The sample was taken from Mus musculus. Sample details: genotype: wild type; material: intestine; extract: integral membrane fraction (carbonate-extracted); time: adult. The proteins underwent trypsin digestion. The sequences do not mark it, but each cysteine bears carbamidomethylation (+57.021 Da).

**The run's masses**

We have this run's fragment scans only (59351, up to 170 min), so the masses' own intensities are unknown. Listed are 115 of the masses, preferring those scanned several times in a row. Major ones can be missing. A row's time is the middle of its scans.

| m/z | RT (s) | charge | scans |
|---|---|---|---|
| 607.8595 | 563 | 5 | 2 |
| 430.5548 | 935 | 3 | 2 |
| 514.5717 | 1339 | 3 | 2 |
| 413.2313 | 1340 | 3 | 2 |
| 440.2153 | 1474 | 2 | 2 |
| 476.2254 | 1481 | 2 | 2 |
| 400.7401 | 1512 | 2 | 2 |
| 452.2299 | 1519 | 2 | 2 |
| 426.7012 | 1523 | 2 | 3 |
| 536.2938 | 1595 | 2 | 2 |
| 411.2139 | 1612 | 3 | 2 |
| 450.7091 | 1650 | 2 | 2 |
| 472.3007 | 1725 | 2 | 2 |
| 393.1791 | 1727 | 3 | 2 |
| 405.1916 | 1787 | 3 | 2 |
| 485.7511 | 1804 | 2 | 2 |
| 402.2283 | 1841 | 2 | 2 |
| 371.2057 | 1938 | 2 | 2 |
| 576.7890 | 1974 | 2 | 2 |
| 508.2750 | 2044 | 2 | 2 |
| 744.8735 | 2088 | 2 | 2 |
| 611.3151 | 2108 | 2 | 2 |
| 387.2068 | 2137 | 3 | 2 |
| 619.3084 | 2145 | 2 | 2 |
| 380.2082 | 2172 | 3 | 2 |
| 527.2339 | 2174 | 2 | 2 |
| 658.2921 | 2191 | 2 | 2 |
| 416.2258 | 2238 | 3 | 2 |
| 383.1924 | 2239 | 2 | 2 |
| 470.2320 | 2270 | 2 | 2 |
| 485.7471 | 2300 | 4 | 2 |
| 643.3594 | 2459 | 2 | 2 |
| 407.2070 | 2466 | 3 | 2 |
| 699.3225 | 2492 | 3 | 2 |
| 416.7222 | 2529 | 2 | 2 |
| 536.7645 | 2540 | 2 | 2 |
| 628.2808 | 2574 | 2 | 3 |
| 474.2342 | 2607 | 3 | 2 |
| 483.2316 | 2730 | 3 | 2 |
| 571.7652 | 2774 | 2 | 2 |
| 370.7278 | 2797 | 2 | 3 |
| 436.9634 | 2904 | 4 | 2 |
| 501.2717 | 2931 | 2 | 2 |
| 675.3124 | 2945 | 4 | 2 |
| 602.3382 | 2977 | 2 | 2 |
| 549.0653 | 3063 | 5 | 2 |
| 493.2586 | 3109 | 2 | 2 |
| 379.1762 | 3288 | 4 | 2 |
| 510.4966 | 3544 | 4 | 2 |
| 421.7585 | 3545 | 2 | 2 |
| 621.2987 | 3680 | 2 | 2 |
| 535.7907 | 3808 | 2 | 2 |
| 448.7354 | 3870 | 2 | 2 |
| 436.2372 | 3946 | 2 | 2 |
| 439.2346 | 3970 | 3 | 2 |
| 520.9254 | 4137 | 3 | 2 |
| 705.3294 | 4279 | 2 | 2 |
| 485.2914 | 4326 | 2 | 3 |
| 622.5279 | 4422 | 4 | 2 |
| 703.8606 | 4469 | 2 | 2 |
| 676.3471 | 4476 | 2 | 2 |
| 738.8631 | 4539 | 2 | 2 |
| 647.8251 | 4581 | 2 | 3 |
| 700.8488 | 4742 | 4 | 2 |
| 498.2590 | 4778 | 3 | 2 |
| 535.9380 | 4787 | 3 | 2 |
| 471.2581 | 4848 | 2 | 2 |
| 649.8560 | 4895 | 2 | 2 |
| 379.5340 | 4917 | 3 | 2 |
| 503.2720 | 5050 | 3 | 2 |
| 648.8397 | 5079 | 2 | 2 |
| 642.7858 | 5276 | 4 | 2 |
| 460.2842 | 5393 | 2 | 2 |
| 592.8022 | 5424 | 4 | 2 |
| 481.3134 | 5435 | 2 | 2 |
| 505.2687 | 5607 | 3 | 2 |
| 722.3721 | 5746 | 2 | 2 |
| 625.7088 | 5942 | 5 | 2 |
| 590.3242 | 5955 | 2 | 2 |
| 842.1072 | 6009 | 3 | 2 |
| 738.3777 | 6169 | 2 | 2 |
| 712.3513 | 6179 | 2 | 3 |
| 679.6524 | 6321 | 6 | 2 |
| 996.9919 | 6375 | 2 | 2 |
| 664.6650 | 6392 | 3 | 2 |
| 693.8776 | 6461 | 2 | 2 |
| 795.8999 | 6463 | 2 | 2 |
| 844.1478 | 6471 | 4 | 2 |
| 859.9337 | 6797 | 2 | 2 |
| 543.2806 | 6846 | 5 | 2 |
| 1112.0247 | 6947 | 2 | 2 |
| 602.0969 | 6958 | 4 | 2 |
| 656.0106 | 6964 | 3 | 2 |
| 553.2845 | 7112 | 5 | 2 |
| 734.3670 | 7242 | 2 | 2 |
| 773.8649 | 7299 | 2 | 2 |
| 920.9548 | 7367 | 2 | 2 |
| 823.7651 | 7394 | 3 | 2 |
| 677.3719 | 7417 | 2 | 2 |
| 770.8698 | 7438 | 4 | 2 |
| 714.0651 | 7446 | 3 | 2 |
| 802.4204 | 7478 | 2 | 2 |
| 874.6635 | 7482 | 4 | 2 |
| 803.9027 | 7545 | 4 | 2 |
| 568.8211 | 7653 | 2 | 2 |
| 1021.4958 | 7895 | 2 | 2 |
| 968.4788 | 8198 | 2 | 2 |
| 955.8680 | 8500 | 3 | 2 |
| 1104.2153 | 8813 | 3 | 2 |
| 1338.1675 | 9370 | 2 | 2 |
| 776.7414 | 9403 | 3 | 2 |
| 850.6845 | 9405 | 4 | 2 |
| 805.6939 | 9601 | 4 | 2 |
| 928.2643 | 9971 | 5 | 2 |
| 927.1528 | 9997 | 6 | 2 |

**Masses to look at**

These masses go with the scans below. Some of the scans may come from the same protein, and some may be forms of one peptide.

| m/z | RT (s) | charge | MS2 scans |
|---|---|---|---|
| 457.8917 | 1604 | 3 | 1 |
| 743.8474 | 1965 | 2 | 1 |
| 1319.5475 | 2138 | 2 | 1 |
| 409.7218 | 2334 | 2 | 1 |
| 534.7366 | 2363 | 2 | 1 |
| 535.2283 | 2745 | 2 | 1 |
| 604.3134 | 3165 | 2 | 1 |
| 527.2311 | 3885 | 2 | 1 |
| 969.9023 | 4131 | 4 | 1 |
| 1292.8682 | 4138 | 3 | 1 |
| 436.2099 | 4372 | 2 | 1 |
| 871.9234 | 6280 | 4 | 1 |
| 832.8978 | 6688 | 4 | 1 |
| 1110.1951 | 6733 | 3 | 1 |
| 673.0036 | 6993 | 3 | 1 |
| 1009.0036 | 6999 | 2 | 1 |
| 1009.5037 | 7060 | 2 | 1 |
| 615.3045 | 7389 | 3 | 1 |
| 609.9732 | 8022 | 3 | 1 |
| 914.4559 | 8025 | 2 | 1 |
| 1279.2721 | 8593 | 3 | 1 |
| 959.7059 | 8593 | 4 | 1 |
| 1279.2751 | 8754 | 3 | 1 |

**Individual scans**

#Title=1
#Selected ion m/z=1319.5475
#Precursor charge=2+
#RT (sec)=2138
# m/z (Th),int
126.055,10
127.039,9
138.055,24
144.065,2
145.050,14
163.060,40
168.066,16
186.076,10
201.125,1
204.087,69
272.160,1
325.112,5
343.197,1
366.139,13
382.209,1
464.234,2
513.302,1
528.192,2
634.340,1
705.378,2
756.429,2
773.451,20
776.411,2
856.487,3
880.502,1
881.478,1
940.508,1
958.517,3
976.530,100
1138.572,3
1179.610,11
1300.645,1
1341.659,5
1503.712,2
Peptide candidates:
1) SLAAGLN[Glycan:HexNAc2Hex9]K (0.90)
From: Lactase/phlorizin hydrolase (Lct, F8VPT3)
Ion assignments:
mz,ion
138.055,ox HexNAc fragment
144.065,ox HexNAc fragment
168.066,ox HexNAc-2H2O
186.076,ox HexNAc-H2O
201.125,b2
204.087,ox HexNAc
272.160,b3
343.197,b4
366.139,ox HexHexNAc
382.209,b5-H2O
513.302,b6
528.192,ox Hex2HexNAc
773.451,Y0
976.530,Y1
1179.610,Y2
1341.659,Y3
1503.712,Y4

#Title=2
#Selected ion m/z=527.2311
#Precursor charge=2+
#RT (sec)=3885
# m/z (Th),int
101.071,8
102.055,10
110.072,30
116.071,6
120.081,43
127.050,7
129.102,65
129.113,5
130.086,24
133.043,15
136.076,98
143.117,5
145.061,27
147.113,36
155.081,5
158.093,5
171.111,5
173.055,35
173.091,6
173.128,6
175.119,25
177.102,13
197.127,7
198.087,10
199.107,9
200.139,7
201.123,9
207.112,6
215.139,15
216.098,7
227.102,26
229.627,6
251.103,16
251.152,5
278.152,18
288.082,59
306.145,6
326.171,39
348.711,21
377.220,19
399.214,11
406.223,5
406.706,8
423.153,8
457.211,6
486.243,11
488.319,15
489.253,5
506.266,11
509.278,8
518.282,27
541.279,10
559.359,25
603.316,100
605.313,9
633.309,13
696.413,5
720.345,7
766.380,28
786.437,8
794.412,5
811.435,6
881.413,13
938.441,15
Peptide candidates:
1) N[Deamidated]GDYPEVMK (0.98)
From: Lactase/phlorizin hydrolase (Lct, F8VPT3)
Ion assignments:
mz,ion
102.055,Imm-E
129.102,y1-H2O
130.086,y1-NH3
136.076,Imm-Y
145.061,a2
147.113,y1
173.055,b2
199.107,internal PE-CO
227.102,internal PE
278.152,y2
288.082,b3
326.171,internal PEV
377.220,y3
457.211,internal PEVM
506.266,y4
603.316,y5
766.380,y6
881.413,y7

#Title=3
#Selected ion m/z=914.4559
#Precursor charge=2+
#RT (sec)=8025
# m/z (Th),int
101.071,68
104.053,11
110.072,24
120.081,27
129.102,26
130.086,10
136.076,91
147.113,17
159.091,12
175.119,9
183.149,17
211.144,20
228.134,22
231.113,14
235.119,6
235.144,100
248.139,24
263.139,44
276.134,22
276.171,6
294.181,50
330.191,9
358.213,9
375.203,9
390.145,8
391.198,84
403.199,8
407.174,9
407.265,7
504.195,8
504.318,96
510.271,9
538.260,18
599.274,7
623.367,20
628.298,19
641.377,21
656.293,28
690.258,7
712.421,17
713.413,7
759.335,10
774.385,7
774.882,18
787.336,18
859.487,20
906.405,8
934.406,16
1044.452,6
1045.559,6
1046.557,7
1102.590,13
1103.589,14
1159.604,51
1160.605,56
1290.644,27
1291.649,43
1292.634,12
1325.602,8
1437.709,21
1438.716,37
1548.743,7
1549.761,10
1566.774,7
Peptide candidates:
1) YVQFMGGWFAHPIFK (0.99)
From: Lactase/phlorizin hydrolase (Lct, F8VPT3)
Ion assignments:
mz,ion
101.071,Imm-Q
104.053,Imm-M
110.072,Imm-H
120.081,Imm-F
129.102,y1-H2O
130.086,y1-NH3
136.076,Imm-Y
147.113,y1
159.091,Imm-W
183.149,internal PI-CO
211.144,internal PI
228.134,internal VQ
235.119,internal HP
235.144,a2
248.139,internal QF-CO
263.139,b2
276.134,internal QF
276.171,y2-H2O
294.181,y2
358.213,internal PIF
375.203,internal VQF
391.198,b3
407.174,internal QFM
407.265,y3
504.318,y4
510.271,a4
538.260,b4
641.377,y5
774.882,y13-NH3^2
859.487,y7
1045.559,y8
1046.557,y8 M+1
1102.590,y9
1103.589,y9 M+1
1159.604,y10
1160.605,y10 M+1
1290.644,y11
1437.709,y12
1438.716,y12 M+1
1548.743,y13-NH3

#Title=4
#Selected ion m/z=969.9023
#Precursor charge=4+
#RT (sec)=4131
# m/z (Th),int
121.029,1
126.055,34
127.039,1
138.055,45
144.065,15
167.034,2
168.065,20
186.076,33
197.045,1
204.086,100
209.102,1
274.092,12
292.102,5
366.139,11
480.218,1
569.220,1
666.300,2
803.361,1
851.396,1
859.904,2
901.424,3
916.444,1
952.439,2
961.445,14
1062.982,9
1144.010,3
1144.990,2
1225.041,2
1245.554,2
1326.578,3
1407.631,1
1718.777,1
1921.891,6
Peptide candidates:
1) AHAEAWHLYN[Glycan:HexNAc6Hex4NeuAc1]STYR (0.90)
From: Lactase/phlorizin hydrolase (Lct, F8VPT3)
Ion assignments:
mz,ion
138.055,ox HexNAc fragment
144.065,ox HexNAc fragment
168.065,ox HexNAc-2H2O
186.076,ox HexNAc-H2O
204.086,ox HexNAc
209.102,b2
274.092,ox NeuAc-H2O
292.102,ox NeuAc
366.139,ox HexHexNAc
480.218,b5
666.300,b6
803.361,b7
859.904,Y0^2
916.444,b8
961.445,Y1^2
1062.982,Y2^2
1144.010,Y3^2
1225.041,Y4^2
1718.777,Y0
1921.891,Y1

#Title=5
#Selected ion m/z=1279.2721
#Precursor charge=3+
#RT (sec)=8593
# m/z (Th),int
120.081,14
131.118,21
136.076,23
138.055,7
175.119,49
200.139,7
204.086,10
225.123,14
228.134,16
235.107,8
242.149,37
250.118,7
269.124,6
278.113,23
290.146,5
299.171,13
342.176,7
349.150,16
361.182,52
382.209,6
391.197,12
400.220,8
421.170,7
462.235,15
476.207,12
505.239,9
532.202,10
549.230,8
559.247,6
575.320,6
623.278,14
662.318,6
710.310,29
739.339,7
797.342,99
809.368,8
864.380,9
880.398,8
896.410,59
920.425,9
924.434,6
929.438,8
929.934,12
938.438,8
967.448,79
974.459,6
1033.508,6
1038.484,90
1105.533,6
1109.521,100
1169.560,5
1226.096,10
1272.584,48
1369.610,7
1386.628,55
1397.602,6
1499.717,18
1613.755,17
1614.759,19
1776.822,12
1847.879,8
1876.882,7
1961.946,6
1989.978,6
Peptide candidates:
1) IQGTFDFFGFNHYTTVLAYNLNYAAAVSSFDADR (0.99)
From: Lactase/phlorizin hydrolase (Lct, F8VPT3)
Ion assignments:
mz,ion
120.081,Imm-F
136.076,Imm-Y
175.119,y1
200.139,internal NL-CO
225.123,b2-NH3
228.134,internal NL
235.107,internal AY
242.149,b2
250.118,internal YN-CO
278.113,internal YN
290.146,y2
299.171,b3
342.176,internal NLN
349.150,internal AYN
361.182,y3
382.209,b4-H2O
391.197,internal YNL
400.220,b4
421.170,internal GTFD
462.235,internal LAYN
476.207,y4
505.239,internal YNLN
623.278,y5
662.318,b6
710.310,y6
797.342,y7
880.398,b15-NH3^2
896.410,y8
924.434,y17^2
929.438,b16-H2O^2
929.934,b16-NH3^2
938.438,b16^2
967.448,y9
1038.484,y10
1109.521,y11
1272.584,y12
1369.610,y13-NH3
1386.628,y13
1499.717,y14
1613.755,y15
1614.759,y15 M+1

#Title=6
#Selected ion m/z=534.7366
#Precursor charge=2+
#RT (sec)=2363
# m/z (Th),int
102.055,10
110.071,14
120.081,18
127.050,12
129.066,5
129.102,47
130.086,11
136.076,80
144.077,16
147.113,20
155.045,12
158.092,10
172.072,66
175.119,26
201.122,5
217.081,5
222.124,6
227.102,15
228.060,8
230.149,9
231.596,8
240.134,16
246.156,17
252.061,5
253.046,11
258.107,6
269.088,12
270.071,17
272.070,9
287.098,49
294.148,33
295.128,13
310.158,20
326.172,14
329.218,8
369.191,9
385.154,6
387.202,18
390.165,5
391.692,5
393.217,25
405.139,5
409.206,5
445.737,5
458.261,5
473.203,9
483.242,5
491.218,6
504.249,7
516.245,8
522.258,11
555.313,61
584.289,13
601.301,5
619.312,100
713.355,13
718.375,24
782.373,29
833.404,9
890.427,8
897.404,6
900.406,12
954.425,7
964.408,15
Peptide candidates:
1) NGDYPEVM[Oxidation]K (0.99)
From: Lactase/phlorizin hydrolase (Lct, F8VPT3)
Ion assignments:
mz,ion
102.055,Imm-E
129.102,y1-H2O
130.086,y1-NH3
136.076,Imm-Y
144.077,a2
147.113,y1
155.045,b2-NH3
172.072,b2
227.102,internal PE
230.149,y2-CH4SO
269.088,b3-H2O
270.071,b3-NH3
287.098,b3
294.148,y2
310.158,y5^2
326.172,internal PEV
329.218,y3-CH4SO
390.165,internal YPE
391.692,y6^2
393.217,y3
458.261,y4-CH4SO
473.203,internal PEVM[Oxidation]
504.249,y4-H2O
522.258,y4
555.313,y5-CH4SO
601.301,y5-H2O
619.312,y5
718.375,y6-CH4SO
782.373,y6
833.404,y7-CH4SO
890.427,y8-CH4SO
897.404,y7
954.425,y8

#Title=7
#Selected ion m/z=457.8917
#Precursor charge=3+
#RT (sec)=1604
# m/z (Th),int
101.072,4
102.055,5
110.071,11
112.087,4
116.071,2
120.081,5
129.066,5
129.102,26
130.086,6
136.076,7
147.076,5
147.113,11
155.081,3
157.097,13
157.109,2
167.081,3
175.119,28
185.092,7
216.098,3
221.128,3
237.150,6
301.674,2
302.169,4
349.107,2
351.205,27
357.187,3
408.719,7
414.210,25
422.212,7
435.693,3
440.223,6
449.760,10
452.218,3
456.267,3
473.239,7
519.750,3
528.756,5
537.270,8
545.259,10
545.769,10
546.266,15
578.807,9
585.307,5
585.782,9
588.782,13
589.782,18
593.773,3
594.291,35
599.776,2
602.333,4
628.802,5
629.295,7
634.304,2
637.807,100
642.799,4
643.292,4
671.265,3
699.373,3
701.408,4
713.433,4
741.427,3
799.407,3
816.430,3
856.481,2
Peptide candidates:
1) PSNQEDVEAARR (0.99)
From: Lactase/phlorizin hydrolase (Lct, F8VPT3)
Ion assignments:
mz,ion
101.072,Imm-Q
102.055,Imm-E
112.087,Imm-R-NH3
157.097,a2
157.109,y1-H2O
167.081,b2-H2O
175.119,y1
185.092,b2
237.150,y4^2
301.674,y5^2
351.205,y6^2
408.719,y7^2
452.218,precursor-NH3^3
456.267,y4-NH3
473.239,y8^2
528.756,y9-NH3^2
537.270,y9^2
585.307,y5-NH3
585.782,y10-NH3^2
594.291,y10^2
602.333,y5
628.802,y11-H2O^2
629.295,y11-NH3^2
637.807,y11^2
671.265,b6
701.408,y6
799.407,y7-NH3
816.430,y7

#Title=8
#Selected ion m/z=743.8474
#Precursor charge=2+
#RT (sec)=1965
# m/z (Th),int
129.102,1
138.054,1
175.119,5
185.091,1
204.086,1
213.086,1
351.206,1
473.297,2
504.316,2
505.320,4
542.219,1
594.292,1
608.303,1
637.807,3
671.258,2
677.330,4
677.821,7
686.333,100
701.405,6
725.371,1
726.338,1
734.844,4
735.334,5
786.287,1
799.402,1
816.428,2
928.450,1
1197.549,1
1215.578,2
Compared with scan 7, the neutral mass is about 115.03 Da heavier. The peaks in common include scan 7's y1, y6, y6^2, y7, y10^2 and y11^2. Moved by the same mass: scan 7's b6 to 786.287 (b7 here).
Peptide candidates:
1) DPSNQEDVEAARR (0.99)
From: Lactase/phlorizin hydrolase (Lct, F8VPT3)
Ion assignments:
mz,ion
175.119,y1
185.091,a2
213.086,b2
351.206,y6^2
473.297,y4
542.219,b5
594.292,y10^2
637.807,y11^2
671.258,b6
677.330,y12-H2O^2
677.821,y12-NH3^2
686.333,y12^2
701.405,y6
734.844,precursor-H2O^2
735.334,precursor-NH3^2
786.287,b7
799.402,y7-NH3
816.428,y7
928.450,y8-NH3

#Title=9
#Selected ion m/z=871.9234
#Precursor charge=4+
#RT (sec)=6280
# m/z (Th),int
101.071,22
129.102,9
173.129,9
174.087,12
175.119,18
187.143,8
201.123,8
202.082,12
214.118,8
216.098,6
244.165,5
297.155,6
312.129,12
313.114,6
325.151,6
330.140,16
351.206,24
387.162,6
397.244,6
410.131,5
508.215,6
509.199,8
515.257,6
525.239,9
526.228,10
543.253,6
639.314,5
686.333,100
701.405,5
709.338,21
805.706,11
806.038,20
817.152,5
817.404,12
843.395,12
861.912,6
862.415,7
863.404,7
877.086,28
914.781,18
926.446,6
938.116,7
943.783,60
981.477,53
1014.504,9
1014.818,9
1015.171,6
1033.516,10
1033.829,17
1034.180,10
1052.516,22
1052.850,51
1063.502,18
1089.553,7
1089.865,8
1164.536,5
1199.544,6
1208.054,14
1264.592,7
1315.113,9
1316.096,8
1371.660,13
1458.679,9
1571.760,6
Compared with scan 8, the neutral mass is about 1997.98 Da heavier. Recurring here: that scan's y1, y6, y6^2 and y12^2.
Peptide candidates:
1) NSQGGVISITISSDWAEPRDPSNQEDVEAARR (0.90)
From: Lactase/phlorizin hydrolase (Lct, F8VPT3)
Ion assignments:
mz,ion
101.071,Imm-Q
173.129,internal IS-CO
174.087,a2
175.119,y1
201.123,internal IS
202.082,b2
214.118,internal GGV
216.098,internal SQ
312.129,b3-H2O
313.114,b3-NH3
330.140,b3
351.206,y6^2
387.162,b4
515.257,a6
525.239,b6-H2O
526.228,b6-NH3
543.253,b6
639.314,b7-NH3
686.333,y12^2
701.405,y6
709.338,y18^3
805.706,y21^3
806.038,y21^3 M+1
843.395,y22^3
861.912,y15-NH3^2
862.415,y15-NH3^2 M+1
877.086,y23^3
914.781,y24^3
943.783,y25^3
981.477,y26^3
1014.504,y27^3
1033.516,y28^3
1052.516,y29^3
1052.850,y29^3 M+1
1063.502,y18^2
1164.536,y20^2
1199.544,y21-NH3^2
1208.054,y21^2
1264.592,y22^2
1315.113,y23^2
1371.660,y12

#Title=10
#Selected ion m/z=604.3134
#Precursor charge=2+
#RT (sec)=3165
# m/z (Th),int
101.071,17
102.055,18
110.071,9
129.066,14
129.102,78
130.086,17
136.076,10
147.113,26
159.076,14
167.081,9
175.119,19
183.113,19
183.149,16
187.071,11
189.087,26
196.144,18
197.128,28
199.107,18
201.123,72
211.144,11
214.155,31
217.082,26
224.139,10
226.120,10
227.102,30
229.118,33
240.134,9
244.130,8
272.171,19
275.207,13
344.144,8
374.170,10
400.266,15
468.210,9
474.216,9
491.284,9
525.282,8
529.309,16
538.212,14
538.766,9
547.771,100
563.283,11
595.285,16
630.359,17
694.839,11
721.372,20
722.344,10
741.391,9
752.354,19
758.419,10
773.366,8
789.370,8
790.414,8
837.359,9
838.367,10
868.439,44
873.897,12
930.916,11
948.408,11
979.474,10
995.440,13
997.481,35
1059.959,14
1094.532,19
Peptide candidates:
1) LPEFTESEKK (0.99)
From: Lactase/phlorizin hydrolase (Lct, F8VPT3)
Ion assignments:
mz,ion
102.055,Imm-E
129.102,y1-H2O
130.086,y1-NH3
147.113,y1
183.149,a2
211.144,b2
275.207,y2
374.170,internal PEF
474.216,internal ESEK
491.284,y4
538.766,y9-H2O^2
547.771,y9^2
721.372,y6
868.439,y7
979.474,y8-H2O
997.481,y8
1094.532,y9
Probably mixed in: IDLDAEDKEENGADDRTEEDQTEKPR, 5+, precursor 604.47. Ions: y1 175.119, b2 229.118, y2 272.171, y3 400.266, y4 529.309, y5 630.359, y6 758.419

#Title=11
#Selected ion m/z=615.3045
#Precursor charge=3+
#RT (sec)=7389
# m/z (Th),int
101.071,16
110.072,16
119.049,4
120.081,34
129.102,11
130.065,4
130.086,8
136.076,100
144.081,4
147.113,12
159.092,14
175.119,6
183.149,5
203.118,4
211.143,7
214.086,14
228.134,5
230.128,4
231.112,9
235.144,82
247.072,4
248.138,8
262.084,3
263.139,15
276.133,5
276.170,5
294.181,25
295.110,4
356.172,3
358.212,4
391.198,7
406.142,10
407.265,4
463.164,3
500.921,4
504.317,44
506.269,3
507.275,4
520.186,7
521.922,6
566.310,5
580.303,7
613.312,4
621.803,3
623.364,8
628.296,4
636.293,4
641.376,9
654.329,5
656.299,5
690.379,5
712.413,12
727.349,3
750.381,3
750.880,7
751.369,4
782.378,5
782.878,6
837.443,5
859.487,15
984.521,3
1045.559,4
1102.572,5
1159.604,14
Against scan 3, this peptide measures about 15.99 Da heavier. The peaks in common include that scan's y2, y3, y4, y5, y7, y8, y9 and y10.
Peptide candidates:
1) YVQFM[Oxidation]GGWFAHPIFK (0.99)
From: Lactase/phlorizin hydrolase (Lct, F8VPT3)
Ion assignments:
mz,ion
101.071,Imm-Q
110.072,Imm-H
120.081,Imm-F
129.102,y1-H2O
130.086,y1-NH3
136.076,Imm-Y
147.113,y1
159.092,Imm-W
183.149,internal PI-CO
211.143,internal PI
228.134,internal VQ
235.144,a2
248.138,internal QF-CO
262.084,internal M[Oxidation]GG
263.139,b2
276.133,internal QF
276.170,y2-H2O
294.181,y2
295.110,internal FM[Oxidation]
356.172,internal FAH
358.212,internal PIF
391.198,b3
407.265,y3
504.317,y4
580.303,y10^2
641.376,y5
712.413,y6
782.878,y13-NH3^2
859.487,y7
1045.559,y8
1102.572,y9
1159.604,y10

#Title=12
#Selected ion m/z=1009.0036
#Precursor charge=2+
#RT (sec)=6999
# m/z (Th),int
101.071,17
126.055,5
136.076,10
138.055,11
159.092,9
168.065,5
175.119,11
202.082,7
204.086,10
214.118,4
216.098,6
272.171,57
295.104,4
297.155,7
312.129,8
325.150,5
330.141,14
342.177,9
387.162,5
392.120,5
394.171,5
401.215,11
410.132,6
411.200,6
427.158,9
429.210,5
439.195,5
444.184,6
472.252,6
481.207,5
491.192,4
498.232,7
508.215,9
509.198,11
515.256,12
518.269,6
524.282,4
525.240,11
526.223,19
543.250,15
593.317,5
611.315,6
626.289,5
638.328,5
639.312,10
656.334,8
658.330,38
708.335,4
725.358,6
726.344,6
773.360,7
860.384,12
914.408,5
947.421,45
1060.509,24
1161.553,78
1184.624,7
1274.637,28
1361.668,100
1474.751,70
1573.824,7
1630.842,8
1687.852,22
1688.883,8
Compared with scan 9, the neutral mass is about 1467.67 Da lighter. Shared peaks include scan 9's b2, b3, b4, b6 and y1.
Peptide candidates:
1) NSQGGVISITISSDWAEPR (0.99)
From: Lactase/phlorizin hydrolase (Lct, F8VPT3)
Ion assignments:
mz,ion
101.071,Imm-Q
159.092,Imm-W
175.119,y1
202.082,b2
214.118,internal GGV
216.098,internal SQ
272.171,y2
312.129,b3-H2O
330.141,b3
342.177,internal QGGV
387.162,b4
401.215,y3
427.158,b5-NH3
444.184,b5
472.252,y4
515.256,a6
525.240,b6-H2O
526.223,b6-NH3
543.250,b6
638.328,b7-H2O
639.312,b7-NH3
656.334,b7
658.330,y5
725.358,b8-H2O
726.344,b8-NH3
773.360,y6
860.384,y7
947.421,y8
1060.509,y9
1161.553,y10
1274.637,y11
1361.668,y12
1474.751,y13
1573.824,y14
1630.842,y15
1687.852,y16

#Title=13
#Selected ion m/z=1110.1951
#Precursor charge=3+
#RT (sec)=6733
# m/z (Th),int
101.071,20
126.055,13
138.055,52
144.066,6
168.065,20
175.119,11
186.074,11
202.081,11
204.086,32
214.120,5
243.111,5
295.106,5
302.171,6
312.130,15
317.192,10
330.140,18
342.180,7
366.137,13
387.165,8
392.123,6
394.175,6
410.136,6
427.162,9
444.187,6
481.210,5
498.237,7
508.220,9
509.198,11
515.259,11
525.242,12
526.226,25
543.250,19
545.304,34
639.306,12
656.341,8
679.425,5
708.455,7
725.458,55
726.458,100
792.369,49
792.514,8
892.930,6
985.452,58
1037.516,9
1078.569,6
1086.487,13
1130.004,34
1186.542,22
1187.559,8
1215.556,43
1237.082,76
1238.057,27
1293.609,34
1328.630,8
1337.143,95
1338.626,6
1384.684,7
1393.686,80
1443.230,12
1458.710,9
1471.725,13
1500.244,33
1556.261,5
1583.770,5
Relative to scan 9, this peptide measures about 156.10 Da lighter. The peaks in common include scan 9's b2, b3, b4, b6 and y1. Moved by the same mass, divided by the ion's charge: that scan's y6 to 545.304 (y5 here), y12 to 1215.556 (y11 here), y18^2 to 985.452 (y17^2 here), y20^2 to 1086.487 (y19^2 here), y21^2 to 1130.004 (y20^2 here).
Peptide candidates:
1) NSQGGVISITISSDWAEPRDPSNQEDVEAAR (0.99)
From: Lactase/phlorizin hydrolase (Lct, F8VPT3)
Ion assignments:
mz,ion
101.071,Imm-Q
175.119,y1
202.081,b2
214.120,internal GGV
243.111,internal NQ
302.171,internal SIT
312.130,b3-H2O
317.192,y3
330.140,b3
342.180,internal QGGV
387.165,b4
427.162,b5-NH3
444.187,b5
515.259,a6
525.242,b6-H2O
526.226,b6-NH3
543.250,b6
545.304,y5
639.306,b7-NH3
656.341,b7
792.369,y14^2
985.452,y17^2
1086.487,y19^2
1130.004,y20^2
1186.542,y21^2
1215.556,y11
1237.082,y22^2
1293.609,y23^2
1328.630,y24-NH3^2
1337.143,y24^2
1384.684,y25-H2O^2
1393.686,y25^2
1471.725,y27^2
1500.244,y28^2
1583.770,y14

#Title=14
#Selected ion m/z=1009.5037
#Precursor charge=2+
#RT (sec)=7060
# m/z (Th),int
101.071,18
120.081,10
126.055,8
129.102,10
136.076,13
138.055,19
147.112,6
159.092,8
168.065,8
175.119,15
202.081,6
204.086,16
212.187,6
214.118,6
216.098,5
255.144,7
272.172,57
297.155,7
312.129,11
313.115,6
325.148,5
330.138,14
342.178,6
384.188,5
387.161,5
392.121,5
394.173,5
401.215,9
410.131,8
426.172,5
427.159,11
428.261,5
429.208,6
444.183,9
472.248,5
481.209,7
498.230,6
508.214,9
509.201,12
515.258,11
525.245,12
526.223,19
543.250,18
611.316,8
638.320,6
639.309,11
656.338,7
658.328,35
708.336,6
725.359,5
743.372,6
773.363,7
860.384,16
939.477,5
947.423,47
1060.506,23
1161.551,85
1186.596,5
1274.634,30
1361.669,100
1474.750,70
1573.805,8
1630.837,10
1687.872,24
Peptide candidates:
1) NSQGGVISITISSDWAEPR at M+1 (0.99)
From: Lactase/phlorizin hydrolase (Lct, F8VPT3)
Ion assignments:
mz,ion
101.071,Imm-Q
159.092,Imm-W
175.119,y1
202.081,b2
214.118,internal GGV
216.098,internal SQ
255.144,y2-NH3
272.172,y2
312.129,b3-H2O
313.115,b3-NH3
330.138,b3
342.178,internal QGGV
384.188,y3-NH3
387.161,b4
401.215,y3
426.172,b5-H2O
427.159,b5-NH3
444.183,b5
472.248,y4
515.258,a6
525.245,b6-H2O
526.223,b6-NH3
543.250,b6
638.320,b7-H2O
639.309,b7-NH3
656.338,b7
658.328,y5
725.359,b8-H2O
743.372,b8
773.363,y6
860.384,y7
939.477,b10-H2O
947.423,y8
1060.506,y9
1161.551,y10
1274.634,y11
1361.669,y12
1474.750,y13
1573.805,y14
1630.837,y15
1687.872,y16

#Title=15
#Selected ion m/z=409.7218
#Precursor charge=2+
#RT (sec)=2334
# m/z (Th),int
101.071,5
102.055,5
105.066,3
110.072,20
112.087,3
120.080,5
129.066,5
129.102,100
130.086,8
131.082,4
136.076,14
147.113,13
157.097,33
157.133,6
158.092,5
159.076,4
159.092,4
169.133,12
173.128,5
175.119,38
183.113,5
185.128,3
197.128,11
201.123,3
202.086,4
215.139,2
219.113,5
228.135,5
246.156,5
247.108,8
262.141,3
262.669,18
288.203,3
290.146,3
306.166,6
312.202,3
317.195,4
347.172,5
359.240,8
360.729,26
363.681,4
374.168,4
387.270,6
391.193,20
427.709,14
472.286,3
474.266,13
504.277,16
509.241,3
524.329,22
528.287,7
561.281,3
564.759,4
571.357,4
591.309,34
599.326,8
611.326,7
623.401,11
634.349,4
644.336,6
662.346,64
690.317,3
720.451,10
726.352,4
Peptide candidates:
1) GVASITDR (0.99)
From: Lactase/phlorizin hydrolase (Lct, F8VPT3)
Ion assignments:
mz,ion
112.087,Imm-R-NH3
129.102,a2
131.082,internal AS-CO
157.097,b2
158.092,y1-NH3
159.076,internal AS
173.128,internal SI-CO
175.119,y1
183.113,internal SI-H2O
201.123,internal SI
215.139,internal IT
228.135,b3
290.146,y2
374.168,y3-NH3
391.193,y3
504.277,y4
591.309,y5
662.346,y6
Probably mixed in: VPVHVIR, 2+, precursor 410.26. Ions: b2 197.128, y2 288.203, y3 387.270, y4 524.329, y5 623.401, y6 720.451

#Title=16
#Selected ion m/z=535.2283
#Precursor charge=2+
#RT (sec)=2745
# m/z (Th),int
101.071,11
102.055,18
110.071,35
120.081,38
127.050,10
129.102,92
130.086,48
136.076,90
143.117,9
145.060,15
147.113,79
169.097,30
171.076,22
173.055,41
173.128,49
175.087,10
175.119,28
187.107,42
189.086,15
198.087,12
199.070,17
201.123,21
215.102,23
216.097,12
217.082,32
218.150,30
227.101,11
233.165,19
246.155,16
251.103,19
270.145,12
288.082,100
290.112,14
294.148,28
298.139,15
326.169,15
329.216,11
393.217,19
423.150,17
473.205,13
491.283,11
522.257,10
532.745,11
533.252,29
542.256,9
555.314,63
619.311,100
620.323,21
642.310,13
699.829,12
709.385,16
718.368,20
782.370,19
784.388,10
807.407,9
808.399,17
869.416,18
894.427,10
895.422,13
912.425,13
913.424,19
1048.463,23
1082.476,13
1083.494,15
Compared with scan 6, this peptide measures about 0.98 Da heavier. Shared peaks include that scan's y1, y2, y3, y4, y5 and y6. Shifted by that mass: that scan's b2 to 173.055, b3 to 288.082.
Peptide candidates:
1) N[Deamidated]GDYPEVM[Oxidation]K (0.98)
From: Lactase/phlorizin hydrolase (Lct, F8VPT3)
Ion assignments:
mz,ion
102.055,Imm-E
129.102,y1-H2O
130.086,y1-NH3
136.076,Imm-Y
145.060,a2
147.113,y1
173.055,b2
288.082,b3
294.148,y2
326.169,internal PEV
329.216,y3-CH4SO
393.217,y3
473.205,internal PEVM[Oxidation]
522.257,y4
555.314,y5-CH4SO
619.311,y5
782.370,y6

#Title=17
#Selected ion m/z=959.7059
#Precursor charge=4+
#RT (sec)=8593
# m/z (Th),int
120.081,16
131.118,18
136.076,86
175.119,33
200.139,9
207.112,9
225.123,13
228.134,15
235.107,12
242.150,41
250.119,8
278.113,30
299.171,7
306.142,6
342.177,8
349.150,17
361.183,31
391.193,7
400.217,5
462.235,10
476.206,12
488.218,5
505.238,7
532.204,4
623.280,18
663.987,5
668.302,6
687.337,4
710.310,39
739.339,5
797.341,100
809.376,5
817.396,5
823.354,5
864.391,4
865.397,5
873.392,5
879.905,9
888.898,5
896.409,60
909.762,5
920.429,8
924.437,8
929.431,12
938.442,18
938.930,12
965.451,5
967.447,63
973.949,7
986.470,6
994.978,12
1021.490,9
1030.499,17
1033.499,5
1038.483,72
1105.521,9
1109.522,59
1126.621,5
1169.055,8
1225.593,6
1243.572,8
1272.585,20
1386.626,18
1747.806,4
Same neutral mass as scan 5, in a different charge state and at about the same time. Shared peaks include scan 5's y7, y8, y9, y10, y11, y12, y13 and y17^2.
Peptide candidates:
1) IQGTFDFFGFNHYTTVLAYNLNYAAAVSSFDADR (0.99)
From: Lactase/phlorizin hydrolase (Lct, F8VPT3)
Ion assignments:
mz,ion
120.081,Imm-F
136.076,Imm-Y
175.119,y1
200.139,internal NL-CO
207.112,internal AY-CO
225.123,b2-NH3
228.134,internal NL
235.107,internal AY
242.150,b2
250.119,internal YN-CO
278.113,internal YN
299.171,b3
306.142,internal GTF
342.177,internal NLN
349.150,internal AYN
361.183,y3
400.217,b4
462.235,internal LAYN
476.206,y4
505.238,internal YNLN
623.280,y5
710.310,y6
797.341,y7
809.376,b7
879.905,b15-H2O^2
888.898,b15^2
896.409,y8
924.437,y17^2
929.431,b16-H2O^2
938.442,b16^2
967.447,y9
986.470,b17-NH3^2
994.978,b17^2
1021.490,b18-H2O^2
1030.499,b18^2
1038.483,y10
1109.522,y11
1169.055,b20^2
1225.593,b21^2
1272.585,y12
1386.626,y13

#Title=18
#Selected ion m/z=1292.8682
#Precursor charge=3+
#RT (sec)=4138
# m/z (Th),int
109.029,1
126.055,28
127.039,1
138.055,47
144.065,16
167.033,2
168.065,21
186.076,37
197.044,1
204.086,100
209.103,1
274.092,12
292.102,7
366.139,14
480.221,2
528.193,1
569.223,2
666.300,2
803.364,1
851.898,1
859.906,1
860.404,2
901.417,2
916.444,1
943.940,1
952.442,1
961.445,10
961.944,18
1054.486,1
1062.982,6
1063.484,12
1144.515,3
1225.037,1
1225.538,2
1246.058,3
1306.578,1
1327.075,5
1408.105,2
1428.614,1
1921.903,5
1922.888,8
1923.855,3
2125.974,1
Peptide candidates:
1) AHAEAWHLYN[Glycan:HexNAc6Hex4NeuAc1]STYR (0.90)
From: Lactase/phlorizin hydrolase (Lct, F8VPT3)
Ion assignments:
mz,ion
138.055,ox HexNAc fragment
144.065,ox HexNAc fragment
168.065,ox HexNAc-2H2O
186.076,ox HexNAc-H2O
204.086,ox HexNAc
209.103,b2
274.092,ox NeuAc-H2O
292.102,ox NeuAc
366.139,ox HexHexNAc
480.221,b5
528.193,ox Hex2HexNAc
666.300,b6
803.364,b7
859.906,Y0^2
860.404,Y0^2 M+1
916.444,b8
961.445,Y1^2
961.944,Y1^2 M+1
1062.982,Y2^2
1063.484,Y2^2 M+1
1225.037,Y4^2
1225.538,Y4^2 M+1

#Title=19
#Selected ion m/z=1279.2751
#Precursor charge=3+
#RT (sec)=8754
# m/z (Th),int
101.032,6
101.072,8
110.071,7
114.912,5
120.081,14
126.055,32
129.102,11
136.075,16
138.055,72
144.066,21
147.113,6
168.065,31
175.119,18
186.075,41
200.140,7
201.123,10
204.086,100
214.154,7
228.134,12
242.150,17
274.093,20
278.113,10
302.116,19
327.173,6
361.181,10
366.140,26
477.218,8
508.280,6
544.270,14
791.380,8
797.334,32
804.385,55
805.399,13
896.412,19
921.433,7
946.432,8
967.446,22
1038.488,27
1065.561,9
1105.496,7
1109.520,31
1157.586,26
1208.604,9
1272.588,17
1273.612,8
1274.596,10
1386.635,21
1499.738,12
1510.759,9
The same neutral mass as scan 17, in a different charge state, but 3 min later. The peaks in common include that scan's y3, y7, y8, y9, y10, y11, y12 and y13.
Peptide candidates:
1) IQGTFDFFGFNHYTTVLAYNLNYAAAVSSFDADR (0.90)
From: Lactase/phlorizin hydrolase (Lct, F8VPT3)
Ion assignments:
mz,ion
101.072,Imm-Q
110.071,Imm-H
120.081,Imm-F
136.075,Imm-Y
175.119,y1
214.154,a2
242.150,b2
361.181,y3
791.380,b7-H2O
797.334,y7
896.412,y8
967.446,y9
1038.488,y10
1109.520,y11
1272.588,y12
1273.612,precursor-NH3^3
1274.596,b11
1386.635,y13

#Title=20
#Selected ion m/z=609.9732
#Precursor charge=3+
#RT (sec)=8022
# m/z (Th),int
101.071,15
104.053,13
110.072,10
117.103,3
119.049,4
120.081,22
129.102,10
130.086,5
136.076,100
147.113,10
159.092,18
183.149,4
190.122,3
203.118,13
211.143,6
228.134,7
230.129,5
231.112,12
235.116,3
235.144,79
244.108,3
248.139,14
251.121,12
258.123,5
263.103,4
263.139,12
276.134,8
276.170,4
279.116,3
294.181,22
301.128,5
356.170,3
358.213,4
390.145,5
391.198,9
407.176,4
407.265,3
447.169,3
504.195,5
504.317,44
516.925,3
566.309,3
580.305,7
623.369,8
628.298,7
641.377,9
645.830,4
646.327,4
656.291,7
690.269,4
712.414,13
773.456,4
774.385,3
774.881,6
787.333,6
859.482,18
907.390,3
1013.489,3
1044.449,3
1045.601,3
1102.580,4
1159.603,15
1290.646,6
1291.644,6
Same neutral mass as scan 3, in a different charge state and at about the same time. Recurring here: scan 3's y2, y3, y4, y5, y7, y9, y10 and y11.
Peptide candidates:
1) YVQFMGGWFAHPIFK (0.99)
From: Lactase/phlorizin hydrolase (Lct, F8VPT3)
Ion assignments:
mz,ion
101.071,Imm-Q
104.053,Imm-M
110.072,Imm-H
120.081,Imm-F
129.102,y1-H2O
130.086,y1-NH3
136.076,Imm-Y
147.113,y1
159.092,Imm-W
183.149,internal PI-CO
211.143,internal PI
228.134,internal VQ
235.116,internal HP
235.144,a2
244.108,internal GW
248.139,internal QF-CO
251.121,internal FM-CO
263.139,b2
276.134,internal QF
276.170,y2-H2O
279.116,internal FM
294.181,y2
301.128,internal GGW
356.170,internal FAH
358.213,internal PIF
391.198,b3
407.176,internal QFM
407.265,y3
504.317,y4
580.305,y10^2
641.377,y5
645.830,y11^2
646.327,y11^2 M+1
712.414,y6
774.881,y13-NH3^2
859.482,y7
1102.580,y9
1159.603,y10
1290.646,y11
1291.644,y11 M+1

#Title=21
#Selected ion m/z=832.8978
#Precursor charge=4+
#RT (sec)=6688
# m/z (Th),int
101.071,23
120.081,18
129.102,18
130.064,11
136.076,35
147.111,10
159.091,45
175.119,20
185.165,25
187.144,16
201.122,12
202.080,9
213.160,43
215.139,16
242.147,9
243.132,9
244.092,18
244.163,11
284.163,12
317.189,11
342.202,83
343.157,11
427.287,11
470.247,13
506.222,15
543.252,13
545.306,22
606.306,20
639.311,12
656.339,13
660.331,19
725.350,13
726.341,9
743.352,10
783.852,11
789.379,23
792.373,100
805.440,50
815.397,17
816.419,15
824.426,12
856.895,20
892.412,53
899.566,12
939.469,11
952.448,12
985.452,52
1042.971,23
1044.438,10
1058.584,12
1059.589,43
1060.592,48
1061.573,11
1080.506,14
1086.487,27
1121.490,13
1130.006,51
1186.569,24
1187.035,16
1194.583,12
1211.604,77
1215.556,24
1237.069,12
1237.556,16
Same neutral mass as scan 13, at another charge. Shared peaks include that scan's y3, y5, y11, y14^2, y17^2, y19^2, y20^2 and y22^2.
Peptide candidates:
1) NSQGGVISITISSDWAEPRDPSNQEDVEAAR (0.99)
From: Lactase/phlorizin hydrolase (Lct, F8VPT3)
Ion assignments:
mz,ion
101.071,Imm-Q
159.091,Imm-W
175.119,y1
185.165,internal VI-CO
187.144,internal IT-CO
201.122,internal IS
202.080,b2
213.160,internal VI
215.139,internal IT
317.189,y3
543.252,b6
545.306,y5
639.311,b7-NH3
656.339,b7
660.331,y6
725.350,b8-H2O
726.341,b8-NH3
783.852,y14-NH3^2
789.379,y7
792.373,y14^2
856.895,y15^2
892.412,y16^2
985.452,y17^2
1042.971,y18^2
1086.487,y19^2
1121.490,y20-NH3^2
1130.006,y20^2
1215.556,y11
1237.069,y22^2

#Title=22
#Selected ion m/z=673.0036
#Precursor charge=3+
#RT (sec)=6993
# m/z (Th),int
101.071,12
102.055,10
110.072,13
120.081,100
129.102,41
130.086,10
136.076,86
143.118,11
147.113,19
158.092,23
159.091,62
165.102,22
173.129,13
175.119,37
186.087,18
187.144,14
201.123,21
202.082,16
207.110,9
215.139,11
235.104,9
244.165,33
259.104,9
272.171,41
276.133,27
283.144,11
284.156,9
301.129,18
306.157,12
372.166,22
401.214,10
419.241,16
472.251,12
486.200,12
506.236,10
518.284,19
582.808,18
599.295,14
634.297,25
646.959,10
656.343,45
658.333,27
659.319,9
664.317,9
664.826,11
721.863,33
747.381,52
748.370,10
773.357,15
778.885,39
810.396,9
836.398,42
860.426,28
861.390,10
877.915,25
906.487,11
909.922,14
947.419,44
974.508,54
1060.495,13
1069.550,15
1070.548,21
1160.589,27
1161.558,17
Same neutral mass as scan 12, at another charge and at about the same time. Recurring here: that scan's y2, y3, y4, y5, y6, y8, y9 and y10.
Peptide candidates:
1) NSQGGVISITISSDWAEPR (0.99)
From: Lactase/phlorizin hydrolase (Lct, F8VPT3)
Ion assignments:
mz,ion
101.071,Imm-Q
102.055,Imm-E
158.092,y1-NH3
159.091,Imm-W
175.119,y1
202.082,b2
272.171,y2
401.214,y3
472.251,y4
656.343,b7
658.333,y5
773.357,y6
947.419,y8
1060.495,y9
1161.558,y10

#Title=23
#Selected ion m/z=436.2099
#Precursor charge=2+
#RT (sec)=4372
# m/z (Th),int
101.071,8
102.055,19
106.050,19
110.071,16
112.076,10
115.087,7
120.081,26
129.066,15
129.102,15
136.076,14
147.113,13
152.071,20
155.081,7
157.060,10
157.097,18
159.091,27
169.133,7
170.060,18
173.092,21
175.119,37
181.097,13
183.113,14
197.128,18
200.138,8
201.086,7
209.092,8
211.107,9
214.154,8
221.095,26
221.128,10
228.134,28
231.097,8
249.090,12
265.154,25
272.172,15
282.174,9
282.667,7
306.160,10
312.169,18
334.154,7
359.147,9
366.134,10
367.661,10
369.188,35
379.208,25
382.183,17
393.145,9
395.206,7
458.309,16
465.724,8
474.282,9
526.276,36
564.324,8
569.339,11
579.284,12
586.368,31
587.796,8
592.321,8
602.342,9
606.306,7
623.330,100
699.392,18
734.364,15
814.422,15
Peptide candidates:
1) M[Oxidation]TPFGFR (0.90)
From: Lactase/phlorizin hydrolase (Lct, F8VPT3)
Ion assignments:
mz,ion
120.081,Imm-F
175.119,y1
221.095,a2
249.090,b2
312.169,y5^2
379.208,y3
526.276,y4
606.306,y5-NH3
623.330,y5

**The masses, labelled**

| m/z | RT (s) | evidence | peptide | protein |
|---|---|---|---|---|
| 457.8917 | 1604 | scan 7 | PSNQEDVEAARR | Lct |
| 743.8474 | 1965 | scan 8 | DPSNQEDVEAARR | Lct |
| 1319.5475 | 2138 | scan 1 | SLAAGLN[Glycan:HexNAc2Hex9]K | Lct |
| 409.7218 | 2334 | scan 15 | GVASITDR | Lct |
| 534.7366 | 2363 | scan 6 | NGDYPEVM[Oxidation]K | Lct |
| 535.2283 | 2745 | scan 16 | N[Deamidated]GDYPEVM[Oxidation]K | Lct |
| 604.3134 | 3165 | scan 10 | LPEFTESEKK | Lct |
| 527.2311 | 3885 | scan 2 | N[Deamidated]GDYPEVMK | Lct |
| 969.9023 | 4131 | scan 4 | AHAEAWHLYN[Glycan:HexNAc6Hex4NeuAc1]STYR | Lct |
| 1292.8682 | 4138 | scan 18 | AHAEAWHLYN[Glycan:HexNAc6Hex4NeuAc1]STYR | Lct |
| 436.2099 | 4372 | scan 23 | M[Oxidation]TPFGFR | Lct |
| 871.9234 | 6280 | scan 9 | NSQGGVISITISSDWAEPRDPSNQEDVEAARR | Lct |
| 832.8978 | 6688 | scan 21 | NSQGGVISITISSDWAEPRDPSNQEDVEAAR | Lct |
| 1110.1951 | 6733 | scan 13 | NSQGGVISITISSDWAEPRDPSNQEDVEAAR | Lct |
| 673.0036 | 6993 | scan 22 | NSQGGVISITISSDWAEPR | Lct |
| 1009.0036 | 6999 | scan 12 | NSQGGVISITISSDWAEPR | Lct |
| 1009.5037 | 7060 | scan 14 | NSQGGVISITISSDWAEPR at M+1 | Lct |
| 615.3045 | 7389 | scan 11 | YVQFM[Oxidation]GGWFAHPIFK | Lct |
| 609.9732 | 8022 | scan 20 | YVQFMGGWFAHPIFK | Lct |
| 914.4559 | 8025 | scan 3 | YVQFMGGWFAHPIFK | Lct |
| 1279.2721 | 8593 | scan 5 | IQGTFDFFGFNHYTTVLAYNLNYAAAVSSFDADR | Lct |
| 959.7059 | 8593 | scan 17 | IQGTFDFFGFNHYTTVLAYNLNYAAAVSSFDADR | Lct |
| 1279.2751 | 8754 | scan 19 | IQGTFDFFGFNHYTTVLAYNLNYAAAVSSFDADR | Lct |

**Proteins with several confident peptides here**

- Scans 1, 2, 3, 4, 5, 6, 7, 8, 9, 10, 11, 12, 13, 14, 15, 16, 17, 18, 19, 20, 21, 22 and 23: 13 peptides of Lactase/phlorizin hydrolase (Lct, F8VPT3). These scans cover residues 1578-1647, 1654-1661, 1664-1673, 1675-1716 and 1728-1734 of its 1931 residues.